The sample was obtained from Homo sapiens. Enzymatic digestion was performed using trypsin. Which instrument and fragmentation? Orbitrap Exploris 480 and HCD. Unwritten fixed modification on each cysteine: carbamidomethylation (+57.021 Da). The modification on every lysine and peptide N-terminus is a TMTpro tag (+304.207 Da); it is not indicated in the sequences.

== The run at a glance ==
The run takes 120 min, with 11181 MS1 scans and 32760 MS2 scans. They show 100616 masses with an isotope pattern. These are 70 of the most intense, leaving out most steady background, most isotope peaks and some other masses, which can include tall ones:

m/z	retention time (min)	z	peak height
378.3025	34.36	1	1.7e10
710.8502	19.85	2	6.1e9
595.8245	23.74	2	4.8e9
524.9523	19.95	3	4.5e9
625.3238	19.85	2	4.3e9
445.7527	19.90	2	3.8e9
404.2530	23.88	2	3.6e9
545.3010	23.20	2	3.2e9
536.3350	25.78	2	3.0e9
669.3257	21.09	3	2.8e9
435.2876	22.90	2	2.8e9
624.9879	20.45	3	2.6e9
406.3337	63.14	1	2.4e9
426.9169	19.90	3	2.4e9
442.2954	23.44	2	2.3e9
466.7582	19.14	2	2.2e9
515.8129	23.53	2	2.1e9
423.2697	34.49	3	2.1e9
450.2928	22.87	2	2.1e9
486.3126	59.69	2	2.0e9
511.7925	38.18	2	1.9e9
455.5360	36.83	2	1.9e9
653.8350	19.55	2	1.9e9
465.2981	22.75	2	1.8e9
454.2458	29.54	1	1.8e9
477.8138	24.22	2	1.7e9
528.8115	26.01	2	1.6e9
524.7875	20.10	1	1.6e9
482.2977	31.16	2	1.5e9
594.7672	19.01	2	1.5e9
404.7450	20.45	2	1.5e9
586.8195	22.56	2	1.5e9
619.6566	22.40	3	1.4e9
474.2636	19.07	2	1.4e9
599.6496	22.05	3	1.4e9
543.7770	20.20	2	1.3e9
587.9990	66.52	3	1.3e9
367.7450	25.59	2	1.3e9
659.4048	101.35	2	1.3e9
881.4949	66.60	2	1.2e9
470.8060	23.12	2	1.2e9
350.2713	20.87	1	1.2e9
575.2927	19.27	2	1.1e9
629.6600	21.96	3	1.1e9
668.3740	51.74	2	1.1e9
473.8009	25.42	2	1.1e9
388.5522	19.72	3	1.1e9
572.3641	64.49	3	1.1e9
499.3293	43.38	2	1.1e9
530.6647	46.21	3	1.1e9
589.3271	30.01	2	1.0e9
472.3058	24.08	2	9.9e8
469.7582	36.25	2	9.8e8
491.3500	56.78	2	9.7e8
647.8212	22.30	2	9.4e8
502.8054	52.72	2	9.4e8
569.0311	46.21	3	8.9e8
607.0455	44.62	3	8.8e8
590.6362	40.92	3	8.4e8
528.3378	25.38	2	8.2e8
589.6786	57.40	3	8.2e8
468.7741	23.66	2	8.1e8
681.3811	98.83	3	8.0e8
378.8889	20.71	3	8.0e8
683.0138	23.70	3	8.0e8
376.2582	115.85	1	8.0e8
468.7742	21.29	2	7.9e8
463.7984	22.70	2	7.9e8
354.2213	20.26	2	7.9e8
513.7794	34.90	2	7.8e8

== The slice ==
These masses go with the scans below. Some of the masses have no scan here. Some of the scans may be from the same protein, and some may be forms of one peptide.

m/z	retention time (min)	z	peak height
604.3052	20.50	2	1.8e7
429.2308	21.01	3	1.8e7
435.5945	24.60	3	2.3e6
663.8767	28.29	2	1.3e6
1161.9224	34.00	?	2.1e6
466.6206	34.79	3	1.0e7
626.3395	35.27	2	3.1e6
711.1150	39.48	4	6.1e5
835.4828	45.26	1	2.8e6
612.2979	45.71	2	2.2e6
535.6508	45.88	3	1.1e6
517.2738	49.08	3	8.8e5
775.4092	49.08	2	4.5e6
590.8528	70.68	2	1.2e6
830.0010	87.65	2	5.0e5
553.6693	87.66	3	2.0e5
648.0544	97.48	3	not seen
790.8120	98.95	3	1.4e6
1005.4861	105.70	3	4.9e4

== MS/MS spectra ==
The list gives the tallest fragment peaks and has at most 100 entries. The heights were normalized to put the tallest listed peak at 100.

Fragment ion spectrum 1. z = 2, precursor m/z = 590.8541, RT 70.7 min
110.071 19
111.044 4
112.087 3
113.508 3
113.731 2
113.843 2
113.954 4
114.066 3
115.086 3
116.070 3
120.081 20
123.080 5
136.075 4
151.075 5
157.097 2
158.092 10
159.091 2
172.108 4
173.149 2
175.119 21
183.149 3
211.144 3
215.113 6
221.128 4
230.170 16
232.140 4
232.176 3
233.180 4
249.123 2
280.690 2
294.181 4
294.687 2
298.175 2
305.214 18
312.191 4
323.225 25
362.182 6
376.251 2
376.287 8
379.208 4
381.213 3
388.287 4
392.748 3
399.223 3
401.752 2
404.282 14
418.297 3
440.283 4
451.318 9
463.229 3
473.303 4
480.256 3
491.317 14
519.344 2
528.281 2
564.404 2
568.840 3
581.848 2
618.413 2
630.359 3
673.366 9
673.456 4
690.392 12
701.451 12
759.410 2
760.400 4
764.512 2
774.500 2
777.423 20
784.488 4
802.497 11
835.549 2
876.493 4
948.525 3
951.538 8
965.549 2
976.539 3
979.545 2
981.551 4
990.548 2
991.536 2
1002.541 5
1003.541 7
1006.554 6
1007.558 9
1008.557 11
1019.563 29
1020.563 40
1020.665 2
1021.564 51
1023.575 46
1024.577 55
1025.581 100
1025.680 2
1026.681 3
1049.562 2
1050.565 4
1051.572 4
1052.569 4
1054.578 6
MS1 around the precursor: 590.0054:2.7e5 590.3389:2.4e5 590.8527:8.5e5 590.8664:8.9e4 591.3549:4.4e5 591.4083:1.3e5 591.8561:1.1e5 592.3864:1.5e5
Call: VSPLTFGR
Confidence in the match: secure, 99%
Labelled peaks: {"112.087": "immonium R-17", "120.081": "immonium F", "158.092": "y1-17", "175.119": "y1", "215.113": "y2-17", "232.140": "y2", "294.181": "int. PLT-18", "298.175": "int. SPL", "305.214": "tag ion", "312.191": "int. PLT", "362.182": "y3-17", "376.287": "a1", "379.208": "y3", "399.223": "int. SPLT", "404.282": "b1", "463.229": "y4-17", "473.303": "b2-18", "480.256": "y4", "491.317": "b2", "581.848": "precursor-18^2", "673.366": "y6-17", "673.456": "a4", "690.392": "y6", "701.451": "b4", "759.410": "y7-18", "760.400": "y7-17", "774.500": "a5", "777.423": "y7", "784.488": "b5-18", "802.497": "b5"}

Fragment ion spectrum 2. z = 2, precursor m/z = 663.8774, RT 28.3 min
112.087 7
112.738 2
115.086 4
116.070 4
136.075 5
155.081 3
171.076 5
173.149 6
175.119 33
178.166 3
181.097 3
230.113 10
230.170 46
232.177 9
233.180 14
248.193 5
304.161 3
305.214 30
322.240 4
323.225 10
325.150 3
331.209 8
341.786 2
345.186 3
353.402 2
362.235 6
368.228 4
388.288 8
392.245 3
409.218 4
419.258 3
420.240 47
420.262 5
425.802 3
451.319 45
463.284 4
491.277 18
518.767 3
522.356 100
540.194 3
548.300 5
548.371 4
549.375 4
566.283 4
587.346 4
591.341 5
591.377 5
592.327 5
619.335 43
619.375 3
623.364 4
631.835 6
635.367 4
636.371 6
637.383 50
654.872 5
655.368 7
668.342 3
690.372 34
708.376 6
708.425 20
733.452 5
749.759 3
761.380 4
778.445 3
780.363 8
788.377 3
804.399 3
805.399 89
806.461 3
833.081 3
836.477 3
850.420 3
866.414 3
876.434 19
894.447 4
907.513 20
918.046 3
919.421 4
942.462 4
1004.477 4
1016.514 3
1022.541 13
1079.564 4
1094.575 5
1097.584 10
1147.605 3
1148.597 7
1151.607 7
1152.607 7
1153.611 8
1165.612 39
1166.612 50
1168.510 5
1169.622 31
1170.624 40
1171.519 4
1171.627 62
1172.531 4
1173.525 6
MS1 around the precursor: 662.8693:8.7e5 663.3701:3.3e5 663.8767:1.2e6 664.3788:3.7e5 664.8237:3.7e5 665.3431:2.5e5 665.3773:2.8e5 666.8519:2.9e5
Call: DAQADAK
Confidence in the match: secure, 99%
Labelled peaks: {"305.214": "tag ion", "392.245": "a1", "420.240": "b1", "451.319": "y1", "463.284": "a2", "491.277": "b2", "522.356": "y2", "591.341": "a3", "619.335": "b3", "619.375": "y3-18", "637.383": "y3", "654.872": "precursor-18^2", "655.368": "precursor-17^2", "690.372": "b4", "708.425": "y4", "788.377": "b5-17", "805.399": "b5", "836.477": "y5", "876.434": "b6", "907.513": "y6"}

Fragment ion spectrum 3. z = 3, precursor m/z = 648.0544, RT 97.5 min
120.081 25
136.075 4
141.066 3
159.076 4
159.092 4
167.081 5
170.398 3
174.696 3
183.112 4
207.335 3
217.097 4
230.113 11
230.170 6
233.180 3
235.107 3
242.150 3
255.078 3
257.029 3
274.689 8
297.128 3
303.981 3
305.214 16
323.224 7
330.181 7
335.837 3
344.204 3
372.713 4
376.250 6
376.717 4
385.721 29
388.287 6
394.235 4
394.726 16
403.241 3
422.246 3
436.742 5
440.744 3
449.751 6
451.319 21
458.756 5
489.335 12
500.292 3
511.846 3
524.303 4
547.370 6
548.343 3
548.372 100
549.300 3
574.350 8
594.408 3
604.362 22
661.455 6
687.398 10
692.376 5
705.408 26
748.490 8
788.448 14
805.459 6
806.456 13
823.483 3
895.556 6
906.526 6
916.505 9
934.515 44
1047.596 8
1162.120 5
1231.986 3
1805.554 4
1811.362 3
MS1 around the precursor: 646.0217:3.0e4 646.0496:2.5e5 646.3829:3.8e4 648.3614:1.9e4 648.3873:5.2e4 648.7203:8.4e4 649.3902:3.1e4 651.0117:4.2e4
Call: AIDTTQLFSLPK
Confidence in the match: secure, 99%
Labelled peaks: {"120.081": "immonium F", "217.097": "int. FS-18", "230.113": "int. TQ", "235.107": "int. FS", "242.150": "int. QL", "274.689": "y2^2", "305.214": "tag ion", "376.250": "b1", "451.319": "y1", "489.335": "b2", "548.372": "y2", "604.362": "b3", "661.455": "y3", "687.398": "b4-18", "705.408": "b4", "748.490": "y4", "788.448": "b5-18", "806.456": "b5", "895.556": "y5", "906.526": "a6", "916.505": "b6-18", "934.515": "b6", "1047.596": "b7"}

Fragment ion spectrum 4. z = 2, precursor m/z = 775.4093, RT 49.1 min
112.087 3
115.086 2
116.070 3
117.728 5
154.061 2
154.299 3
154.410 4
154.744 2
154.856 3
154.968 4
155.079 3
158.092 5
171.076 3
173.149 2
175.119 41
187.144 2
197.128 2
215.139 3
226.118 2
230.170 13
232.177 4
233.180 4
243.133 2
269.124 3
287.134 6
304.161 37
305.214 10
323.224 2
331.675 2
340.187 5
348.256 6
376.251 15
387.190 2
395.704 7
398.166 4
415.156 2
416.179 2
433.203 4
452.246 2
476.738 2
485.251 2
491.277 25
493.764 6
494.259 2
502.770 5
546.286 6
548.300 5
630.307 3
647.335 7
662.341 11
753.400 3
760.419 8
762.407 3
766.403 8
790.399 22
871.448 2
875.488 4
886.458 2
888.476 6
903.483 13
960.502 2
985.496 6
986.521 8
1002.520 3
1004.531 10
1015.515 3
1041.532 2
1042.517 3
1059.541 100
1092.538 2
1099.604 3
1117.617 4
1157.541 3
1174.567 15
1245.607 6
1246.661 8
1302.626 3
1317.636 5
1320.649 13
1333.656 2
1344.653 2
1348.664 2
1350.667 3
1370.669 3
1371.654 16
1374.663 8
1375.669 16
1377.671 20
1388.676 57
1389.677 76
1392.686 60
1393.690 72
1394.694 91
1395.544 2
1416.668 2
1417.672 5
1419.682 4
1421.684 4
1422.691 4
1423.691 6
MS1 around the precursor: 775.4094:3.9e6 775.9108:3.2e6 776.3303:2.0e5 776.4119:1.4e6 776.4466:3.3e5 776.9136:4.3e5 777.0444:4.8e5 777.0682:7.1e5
Call: ADGNQLTLEER
Confidence in the match: secure, 99%
Labelled peaks: {"112.087": "immonium R-17", "158.092": "y1-17", "175.119": "y1", "287.134": "y2-17", "304.161": "y2", "305.214": "tag ion", "348.256": "a1", "376.251": "b1", "415.156": "int. DGNQ", "416.179": "y3-17", "433.203": "y3", "491.277": "b2", "546.286": "y4", "548.300": "b3", "630.307": "y5-17", "647.335": "y5", "662.341": "b4", "760.419": "y6", "762.407": "a5", "766.403": "precursor-18^2", "790.399": "b5", "871.448": "y7-17", "875.488": "a6", "886.458": "b6-17", "888.476": "y7", "903.483": "b6", "985.496": "y8-17", "986.521": "b7-18", "1002.520": "y8", "1004.531": "b7", "1041.532": "y9-18", "1042.517": "y9-17", "1059.541": "y9", "1099.604": "b8-18", "1117.617": "b8", "1157.541": "y10-17", "1174.567": "y10", "1246.661": "b9"}

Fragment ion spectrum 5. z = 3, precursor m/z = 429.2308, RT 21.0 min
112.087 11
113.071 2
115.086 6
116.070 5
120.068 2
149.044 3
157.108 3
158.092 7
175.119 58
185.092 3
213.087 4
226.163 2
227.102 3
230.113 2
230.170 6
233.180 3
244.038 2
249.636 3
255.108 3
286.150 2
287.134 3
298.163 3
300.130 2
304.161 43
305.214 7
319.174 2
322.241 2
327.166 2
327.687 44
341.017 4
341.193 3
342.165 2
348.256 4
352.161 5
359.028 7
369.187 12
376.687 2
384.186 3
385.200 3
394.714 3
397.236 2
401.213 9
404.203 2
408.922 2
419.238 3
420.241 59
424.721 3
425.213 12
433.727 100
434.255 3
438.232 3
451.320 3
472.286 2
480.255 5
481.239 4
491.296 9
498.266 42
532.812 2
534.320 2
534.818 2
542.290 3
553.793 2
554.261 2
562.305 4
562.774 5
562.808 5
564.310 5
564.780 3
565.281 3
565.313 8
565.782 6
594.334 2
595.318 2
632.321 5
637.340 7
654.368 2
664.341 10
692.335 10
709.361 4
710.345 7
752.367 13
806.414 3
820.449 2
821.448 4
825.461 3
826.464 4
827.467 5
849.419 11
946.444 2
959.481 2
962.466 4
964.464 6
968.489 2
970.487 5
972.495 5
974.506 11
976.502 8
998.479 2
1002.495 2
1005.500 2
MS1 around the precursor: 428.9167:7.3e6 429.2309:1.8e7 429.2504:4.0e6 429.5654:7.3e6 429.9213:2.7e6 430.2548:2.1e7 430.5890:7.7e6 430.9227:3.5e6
Call: DPDRPPER
Confidence in the match: secure, 99%
Labelled peaks: {"112.087": "immonium R-17", "157.108": "y1-18", "158.092": "y1-17", "175.119": "y1", "185.092": "int. PD-28", "213.087": "int. PD", "227.102": "int. PE", "249.636": "y4^2", "286.150": "y2-18", "287.134": "y2-17", "304.161": "y2", "305.214": "tag ion", "319.174": "y5-17^2", "327.687": "y5^2", "369.187": "int. PDR", "376.687": "y6-17^2", "384.186": "y3-17", "385.200": "y6^2", "394.714": "b4^2", "401.213": "y3", "420.241": "b1", "424.721": "y7-18^2", "425.213": "y7-17^2", "433.727": "y7^2", "480.255": "y4-18", "481.239": "y4-17", "498.266": "y4", "632.321": "b3", "637.340": "y5-17", "654.368": "y5", "692.335": "int. PDRPPE", "752.367": "y6-17", "849.419": "y7-17"}

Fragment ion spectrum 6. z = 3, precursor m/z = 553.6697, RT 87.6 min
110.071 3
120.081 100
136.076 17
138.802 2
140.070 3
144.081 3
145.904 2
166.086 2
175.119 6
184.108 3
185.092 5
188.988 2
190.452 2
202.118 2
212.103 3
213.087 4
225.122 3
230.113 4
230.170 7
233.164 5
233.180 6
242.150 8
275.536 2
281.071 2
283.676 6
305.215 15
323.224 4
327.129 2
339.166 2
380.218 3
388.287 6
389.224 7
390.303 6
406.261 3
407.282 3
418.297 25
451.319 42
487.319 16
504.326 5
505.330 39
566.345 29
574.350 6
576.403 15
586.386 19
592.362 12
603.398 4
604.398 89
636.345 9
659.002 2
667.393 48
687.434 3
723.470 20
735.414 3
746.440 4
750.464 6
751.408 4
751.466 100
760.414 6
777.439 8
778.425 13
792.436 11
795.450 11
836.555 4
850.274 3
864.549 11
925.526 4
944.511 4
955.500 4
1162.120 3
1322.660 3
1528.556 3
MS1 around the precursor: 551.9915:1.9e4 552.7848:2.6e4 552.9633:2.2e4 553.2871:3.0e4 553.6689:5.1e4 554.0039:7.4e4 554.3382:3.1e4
Call: ISVFIQTDK
Confidence in the match: secure, 99%
Labelled peaks: {"120.081": "immonium F", "202.118": "int. QT-28", "212.103": "int. QT-18", "230.113": "int. QT", "242.150": "int. IQ", "283.676": "y2^2", "305.215": "tag ion", "389.224": "y4-18^2", "390.303": "a1", "418.297": "b1", "451.319": "y1", "487.319": "b2-18", "505.330": "b2", "566.345": "y2", "576.403": "a3", "586.386": "b3-18", "604.398": "b3", "667.393": "y3", "723.470": "a4", "751.466": "b4", "777.439": "y4-18", "778.425": "y4-17", "795.450": "y4", "836.555": "a5", "864.549": "b5"}

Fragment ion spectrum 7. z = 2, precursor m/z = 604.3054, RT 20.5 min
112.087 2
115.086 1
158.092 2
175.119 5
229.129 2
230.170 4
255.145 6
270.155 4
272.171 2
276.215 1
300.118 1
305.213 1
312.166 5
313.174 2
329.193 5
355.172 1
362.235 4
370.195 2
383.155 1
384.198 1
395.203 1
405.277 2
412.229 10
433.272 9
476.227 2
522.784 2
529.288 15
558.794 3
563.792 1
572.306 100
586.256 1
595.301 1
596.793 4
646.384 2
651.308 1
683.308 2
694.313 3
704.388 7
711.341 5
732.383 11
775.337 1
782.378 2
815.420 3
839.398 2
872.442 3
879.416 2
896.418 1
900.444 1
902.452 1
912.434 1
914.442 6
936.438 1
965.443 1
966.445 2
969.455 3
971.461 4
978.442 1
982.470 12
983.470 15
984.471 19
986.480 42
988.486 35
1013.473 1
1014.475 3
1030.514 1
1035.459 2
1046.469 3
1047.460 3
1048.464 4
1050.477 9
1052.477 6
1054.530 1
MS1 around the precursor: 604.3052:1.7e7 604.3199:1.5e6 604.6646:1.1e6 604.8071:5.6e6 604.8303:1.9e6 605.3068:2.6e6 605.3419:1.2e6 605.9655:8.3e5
Call: GEPGSM(ox)GPR
Confidence in the match: probable, 90%
Labelled peaks: {"112.087": "immonium R-17", "158.092": "y1-17", "175.119": "y1", "255.145": "y2-17", "272.171": "y2", "305.213": "tag ion", "312.166": "y3-17", "329.193": "y3", "362.235": "b1", "412.229": "y4-64", "476.227": "y4", "572.306": "precursor-64^2", "595.301": "precursor-18^2", "704.388": "a5", "732.383": "b5", "782.378": "y8-64", "815.420": "b6-64", "872.442": "b7-64", "879.416": "b6", "936.438": "b7"}

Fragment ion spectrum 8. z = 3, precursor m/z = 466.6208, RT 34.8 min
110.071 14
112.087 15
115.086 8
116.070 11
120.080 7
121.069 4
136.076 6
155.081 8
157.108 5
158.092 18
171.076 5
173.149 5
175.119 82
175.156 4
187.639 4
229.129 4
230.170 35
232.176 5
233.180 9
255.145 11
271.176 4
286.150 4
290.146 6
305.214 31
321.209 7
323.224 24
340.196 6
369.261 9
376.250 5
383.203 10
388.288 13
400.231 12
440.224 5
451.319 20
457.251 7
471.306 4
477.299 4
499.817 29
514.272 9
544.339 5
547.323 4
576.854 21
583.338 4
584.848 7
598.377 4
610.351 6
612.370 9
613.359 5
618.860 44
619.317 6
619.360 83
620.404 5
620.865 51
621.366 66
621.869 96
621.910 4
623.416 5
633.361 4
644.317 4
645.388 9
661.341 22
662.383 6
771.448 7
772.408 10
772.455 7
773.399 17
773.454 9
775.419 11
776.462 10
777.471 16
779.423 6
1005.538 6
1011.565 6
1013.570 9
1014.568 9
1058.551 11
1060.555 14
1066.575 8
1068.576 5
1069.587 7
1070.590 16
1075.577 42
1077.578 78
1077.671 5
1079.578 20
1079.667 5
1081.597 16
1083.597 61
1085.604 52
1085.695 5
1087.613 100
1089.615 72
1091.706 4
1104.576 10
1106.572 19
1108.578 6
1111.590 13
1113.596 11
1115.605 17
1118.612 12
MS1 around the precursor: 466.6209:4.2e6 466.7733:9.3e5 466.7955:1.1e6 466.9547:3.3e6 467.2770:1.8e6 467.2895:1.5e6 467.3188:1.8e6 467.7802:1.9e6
Call: KFGGPGAR
Confidence in the match: secure, 99%
Labelled peaks: {"112.087": "immonium R-17", "120.080": "immonium F", "157.108": "y1-18", "158.092": "y1-17", "175.119": "y1", "229.129": "y5^2", "286.150": "y3-17", "305.214": "tag ion", "369.261": "b1^2", "383.203": "y4-17", "400.231": "y4", "440.224": "y5-17", "457.251": "y5", "471.306": "b3^2", "499.817": "b4^2", "514.272": "y6", "576.854": "b6^2", "612.370": "b7^2", "644.317": "y7-17", "661.341": "y7", "1077.671": "b5-18"}

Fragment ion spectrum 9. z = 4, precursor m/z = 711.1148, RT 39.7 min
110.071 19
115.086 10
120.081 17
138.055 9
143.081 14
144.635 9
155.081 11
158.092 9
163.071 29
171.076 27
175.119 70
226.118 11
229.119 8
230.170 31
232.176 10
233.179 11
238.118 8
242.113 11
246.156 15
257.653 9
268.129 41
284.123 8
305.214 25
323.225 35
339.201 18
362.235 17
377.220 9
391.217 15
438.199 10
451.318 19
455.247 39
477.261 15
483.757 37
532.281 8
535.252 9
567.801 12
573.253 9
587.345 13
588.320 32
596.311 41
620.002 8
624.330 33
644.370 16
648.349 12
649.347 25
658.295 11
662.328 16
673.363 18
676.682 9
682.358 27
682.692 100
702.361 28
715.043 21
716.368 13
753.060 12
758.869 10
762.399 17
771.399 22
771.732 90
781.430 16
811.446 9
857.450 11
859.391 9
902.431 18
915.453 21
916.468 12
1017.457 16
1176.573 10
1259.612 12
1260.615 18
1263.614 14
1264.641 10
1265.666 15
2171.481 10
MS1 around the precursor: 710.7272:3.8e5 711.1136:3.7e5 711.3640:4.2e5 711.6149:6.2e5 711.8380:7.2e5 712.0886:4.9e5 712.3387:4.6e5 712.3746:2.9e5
Call: unidentified

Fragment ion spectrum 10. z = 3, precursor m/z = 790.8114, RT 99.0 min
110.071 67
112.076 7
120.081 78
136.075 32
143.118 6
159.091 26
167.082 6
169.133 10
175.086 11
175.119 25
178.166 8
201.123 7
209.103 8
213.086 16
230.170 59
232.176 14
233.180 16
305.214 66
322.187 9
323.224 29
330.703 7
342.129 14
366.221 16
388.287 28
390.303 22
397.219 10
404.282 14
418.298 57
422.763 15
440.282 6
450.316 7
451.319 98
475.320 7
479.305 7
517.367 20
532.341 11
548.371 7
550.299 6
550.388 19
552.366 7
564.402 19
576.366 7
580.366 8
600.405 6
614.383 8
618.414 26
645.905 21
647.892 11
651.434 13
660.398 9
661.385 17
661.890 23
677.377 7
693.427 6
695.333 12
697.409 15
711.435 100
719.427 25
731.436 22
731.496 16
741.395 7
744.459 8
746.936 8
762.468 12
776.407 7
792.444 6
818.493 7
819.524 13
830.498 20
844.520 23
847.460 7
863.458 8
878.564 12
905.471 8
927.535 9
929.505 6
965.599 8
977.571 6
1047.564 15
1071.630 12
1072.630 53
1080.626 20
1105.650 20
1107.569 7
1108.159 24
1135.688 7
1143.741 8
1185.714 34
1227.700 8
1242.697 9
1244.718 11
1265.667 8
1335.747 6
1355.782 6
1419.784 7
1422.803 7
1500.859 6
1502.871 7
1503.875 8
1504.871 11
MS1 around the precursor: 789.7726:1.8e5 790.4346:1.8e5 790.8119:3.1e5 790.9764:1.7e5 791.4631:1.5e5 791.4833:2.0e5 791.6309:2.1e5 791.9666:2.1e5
Call: IVTLFSDFKPYK
Confidence in the match: secure, 99%
Labelled peaks: {"120.081": "immonium F", "136.075": "immonium Y", "305.214": "tag ion", "390.303": "a1", "418.298": "b1", "451.319": "y1", "517.367": "b2", "600.405": "b3-18", "614.383": "y2", "618.414": "b3", "645.905": "y5^2", "693.427": "y3-18", "711.435": "y3", "731.496": "b4", "746.936": "y7^2", "830.498": "b9^2", "878.564": "b5", "927.535": "y10^2", "965.599": "b6", "1080.626": "b7", "1143.741": "y4", "1185.714": "precursor^2", "1227.700": "b8"}

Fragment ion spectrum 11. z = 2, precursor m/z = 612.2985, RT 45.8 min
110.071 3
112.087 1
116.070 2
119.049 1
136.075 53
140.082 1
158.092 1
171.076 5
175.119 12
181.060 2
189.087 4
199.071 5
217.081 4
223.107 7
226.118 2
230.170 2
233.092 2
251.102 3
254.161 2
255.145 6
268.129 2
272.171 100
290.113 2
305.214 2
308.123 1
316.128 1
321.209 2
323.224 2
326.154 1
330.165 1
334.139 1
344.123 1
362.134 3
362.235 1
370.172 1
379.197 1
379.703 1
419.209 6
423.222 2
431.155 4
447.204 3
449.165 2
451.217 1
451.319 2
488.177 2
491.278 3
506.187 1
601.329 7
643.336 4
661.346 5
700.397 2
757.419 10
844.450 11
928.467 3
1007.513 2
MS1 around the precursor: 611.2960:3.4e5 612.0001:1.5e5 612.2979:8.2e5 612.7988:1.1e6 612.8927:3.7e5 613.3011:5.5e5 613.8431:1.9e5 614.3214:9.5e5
Call: not identified

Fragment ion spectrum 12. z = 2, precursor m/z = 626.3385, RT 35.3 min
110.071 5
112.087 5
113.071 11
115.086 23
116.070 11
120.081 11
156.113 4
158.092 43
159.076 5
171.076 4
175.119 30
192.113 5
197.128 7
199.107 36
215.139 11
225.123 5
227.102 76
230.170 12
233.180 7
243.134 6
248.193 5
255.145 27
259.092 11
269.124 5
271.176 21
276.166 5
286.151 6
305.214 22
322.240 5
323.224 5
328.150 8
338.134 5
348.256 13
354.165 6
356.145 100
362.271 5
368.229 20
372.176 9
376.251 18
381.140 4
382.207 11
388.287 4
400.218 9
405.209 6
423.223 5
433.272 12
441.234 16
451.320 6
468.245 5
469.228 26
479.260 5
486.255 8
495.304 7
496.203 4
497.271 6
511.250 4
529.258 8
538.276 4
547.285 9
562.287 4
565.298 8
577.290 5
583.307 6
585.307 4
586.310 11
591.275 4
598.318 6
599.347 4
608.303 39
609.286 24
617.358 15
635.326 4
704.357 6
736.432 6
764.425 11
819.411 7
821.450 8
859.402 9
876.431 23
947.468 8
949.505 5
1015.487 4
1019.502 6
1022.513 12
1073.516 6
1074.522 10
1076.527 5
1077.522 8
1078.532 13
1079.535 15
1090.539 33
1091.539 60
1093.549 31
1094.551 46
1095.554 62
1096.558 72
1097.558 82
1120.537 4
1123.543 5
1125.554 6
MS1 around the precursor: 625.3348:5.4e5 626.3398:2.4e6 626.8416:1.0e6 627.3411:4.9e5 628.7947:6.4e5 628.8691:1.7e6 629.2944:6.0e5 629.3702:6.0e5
Call: AGPSFGQQR
Confidence in the match: secure, 99%
Labelled peaks: {"112.087": "immonium R-17", "120.081": "immonium F", "158.092": "y1-17", "175.119": "y1", "286.151": "y2-17", "305.214": "tag ion", "348.256": "a1", "376.251": "b1", "433.272": "b2", "599.347": "b4-18", "617.358": "b4", "635.326": "y5", "736.432": "a5", "764.425": "b5", "819.411": "y7", "821.450": "b6", "859.402": "y8-17", "876.431": "y8", "949.505": "b7"}

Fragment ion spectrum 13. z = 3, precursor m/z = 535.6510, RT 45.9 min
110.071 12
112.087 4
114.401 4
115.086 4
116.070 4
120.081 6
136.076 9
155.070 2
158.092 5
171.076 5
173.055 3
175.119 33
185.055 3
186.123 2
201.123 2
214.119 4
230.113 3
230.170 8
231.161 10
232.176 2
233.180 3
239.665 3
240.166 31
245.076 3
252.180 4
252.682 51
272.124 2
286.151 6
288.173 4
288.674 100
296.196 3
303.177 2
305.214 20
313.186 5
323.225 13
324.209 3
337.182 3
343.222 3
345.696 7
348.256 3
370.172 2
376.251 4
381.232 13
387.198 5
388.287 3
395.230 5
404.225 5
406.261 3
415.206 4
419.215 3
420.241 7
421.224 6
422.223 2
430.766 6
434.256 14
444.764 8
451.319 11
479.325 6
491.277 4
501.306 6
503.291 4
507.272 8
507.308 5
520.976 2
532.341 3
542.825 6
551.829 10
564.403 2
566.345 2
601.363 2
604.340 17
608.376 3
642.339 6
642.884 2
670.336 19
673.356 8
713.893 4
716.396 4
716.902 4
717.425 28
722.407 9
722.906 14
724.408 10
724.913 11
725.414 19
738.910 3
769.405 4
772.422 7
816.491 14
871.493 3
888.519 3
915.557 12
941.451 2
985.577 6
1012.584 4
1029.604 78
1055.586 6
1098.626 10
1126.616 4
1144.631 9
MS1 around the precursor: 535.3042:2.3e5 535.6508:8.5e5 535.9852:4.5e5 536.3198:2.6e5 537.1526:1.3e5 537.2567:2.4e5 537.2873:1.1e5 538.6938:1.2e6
Call: RN(deam)NVVITVTQR
Confidence in the match: secure, 98%
Labelled peaks: {"112.087": "immonium R-17", "158.092": "y1-17", "175.119": "y1", "186.123": "int. NV-28", "201.123": "int. TV", "214.119": "int. NV", "230.113": "int. TQ", "231.161": "b1^2", "286.151": "y2-17", "288.674": "b2^2", "303.177": "y2", "305.214": "tag ion", "313.186": "int. NVV", "337.182": "b3-17^2", "345.696": "b3^2", "387.198": "y3-17", "395.230": "b4^2", "404.225": "y3", "444.764": "b5^2", "501.306": "b6^2", "503.291": "y4", "542.825": "b7-18^2", "551.829": "b7^2", "601.363": "b8^2", "604.340": "y5", "642.884": "b9-18^2", "673.356": "b3-17", "717.425": "y6", "772.422": "b4-17", "816.491": "y7", "871.493": "b5-17", "888.519": "b5", "915.557": "y8", "1012.584": "y9-17", "1029.604": "y9", "1126.616": "y10-18", "1144.631": "y10"}

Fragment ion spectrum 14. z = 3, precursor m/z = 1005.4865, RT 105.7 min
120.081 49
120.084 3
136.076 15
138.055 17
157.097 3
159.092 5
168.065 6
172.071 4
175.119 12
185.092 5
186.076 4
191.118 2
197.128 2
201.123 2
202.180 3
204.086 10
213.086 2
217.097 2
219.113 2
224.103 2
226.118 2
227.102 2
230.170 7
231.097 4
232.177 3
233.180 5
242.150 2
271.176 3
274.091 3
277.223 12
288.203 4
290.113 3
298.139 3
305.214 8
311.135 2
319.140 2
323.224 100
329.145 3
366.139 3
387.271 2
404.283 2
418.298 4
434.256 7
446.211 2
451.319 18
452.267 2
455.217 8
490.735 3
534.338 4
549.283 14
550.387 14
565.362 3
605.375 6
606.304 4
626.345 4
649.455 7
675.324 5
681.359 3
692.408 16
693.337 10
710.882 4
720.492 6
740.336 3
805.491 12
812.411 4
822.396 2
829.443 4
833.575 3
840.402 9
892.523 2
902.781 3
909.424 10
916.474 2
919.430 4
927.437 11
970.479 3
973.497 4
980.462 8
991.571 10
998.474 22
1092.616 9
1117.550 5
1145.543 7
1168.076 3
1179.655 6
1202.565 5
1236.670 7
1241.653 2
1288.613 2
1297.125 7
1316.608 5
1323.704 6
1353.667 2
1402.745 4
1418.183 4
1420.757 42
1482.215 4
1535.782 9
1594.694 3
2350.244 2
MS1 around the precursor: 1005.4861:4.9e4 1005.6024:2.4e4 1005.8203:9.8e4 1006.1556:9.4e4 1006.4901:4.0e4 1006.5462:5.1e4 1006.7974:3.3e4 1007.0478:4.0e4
Call: EDGSFSAFGNYDPSGSTWLSAFVLR
Confidence in the match: secure, 99%
Labelled peaks: {"120.081": "immonium F", "136.076": "immonium Y", "157.097": "int. PS-28", "159.092": "immonium W", "172.071": "int. GN", "175.119": "y1", "185.092": "int. PS", "191.118": "int. AF-28", "201.123": "int. LS", "213.086": "int. DP", "219.113": "int. AF", "271.176": "y2-17", "288.203": "y2", "305.214": "tag ion", "319.140": "int. FGN", "329.145": "int. PSGS", "387.271": "y3", "434.256": "b1", "534.338": "y4", "549.283": "b2", "605.375": "y5", "606.304": "b3", "675.324": "b4-18", "692.408": "y6", "693.337": "b4", "710.882": "y13^2", "805.491": "y7", "812.411": "a5", "822.396": "b5-18", "840.402": "b5", "909.424": "b6-18", "927.437": "b6", "970.479": "a7", "980.462": "b7-18", "991.571": "y8", "998.474": "b7", "1092.616": "y9", "1117.550": "a8", "1145.543": "b8", "1179.655": "y10", "1202.565": "b9", "1236.670": "y11", "1288.613": "a10", "1316.608": "b10", "1323.704": "y12", "1402.745": "y13-18", "1420.757": "y13", "1535.782": "y14", "1594.694": "b12"}

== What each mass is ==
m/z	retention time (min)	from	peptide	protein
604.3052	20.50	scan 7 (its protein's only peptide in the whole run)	GEPGSM(ox)GPR	COL23A1 (rests on one peptide)
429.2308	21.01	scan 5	DPDRPPER	KCTD12
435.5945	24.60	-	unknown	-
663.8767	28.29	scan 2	DAQADAK	KCTD12
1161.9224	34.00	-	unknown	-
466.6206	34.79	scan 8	KFGGPGAR	RPS16
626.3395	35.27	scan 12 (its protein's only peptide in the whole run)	AGPSFGQQR	PDE5A (rests on one peptide)
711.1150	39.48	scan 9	unknown	-
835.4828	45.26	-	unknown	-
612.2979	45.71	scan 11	unknown	-
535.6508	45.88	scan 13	RN(deam)NVVITVTQR	CD109
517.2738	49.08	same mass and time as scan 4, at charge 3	ADGNQLTLEER	CD109
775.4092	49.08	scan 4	ADGNQLTLEER	CD109
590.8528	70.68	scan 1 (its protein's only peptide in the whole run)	VSPLTFGR	CAVIN2 (rests on one peptide)
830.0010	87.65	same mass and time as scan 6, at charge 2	ISVFIQTDK	CD109
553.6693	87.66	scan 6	ISVFIQTDK	CD109
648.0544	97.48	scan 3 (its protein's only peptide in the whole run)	AIDTTQLFSLPK	PCK2 (rests on one peptide)
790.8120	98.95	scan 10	IVTLFSDFKPYK	CD109
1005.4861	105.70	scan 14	EDGSFSAFGNYDPSGSTWLSAFVLR	CD109

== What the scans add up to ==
- Scans 2 and 5: 2 peptides of BTB/POZ domain-containing protein KCTD12 (KCTD12, Q96CX2). These scans cover residues 223-229 and 258-265 of its 325 residues.
- Scans 4, 6, 10, 13 and 14: 5 peptides of CD109 antigen (CD109, Q6YHK3). These scans cover residues 129-137, 150-161, 375-396 and 970-994 of its 1445 residues.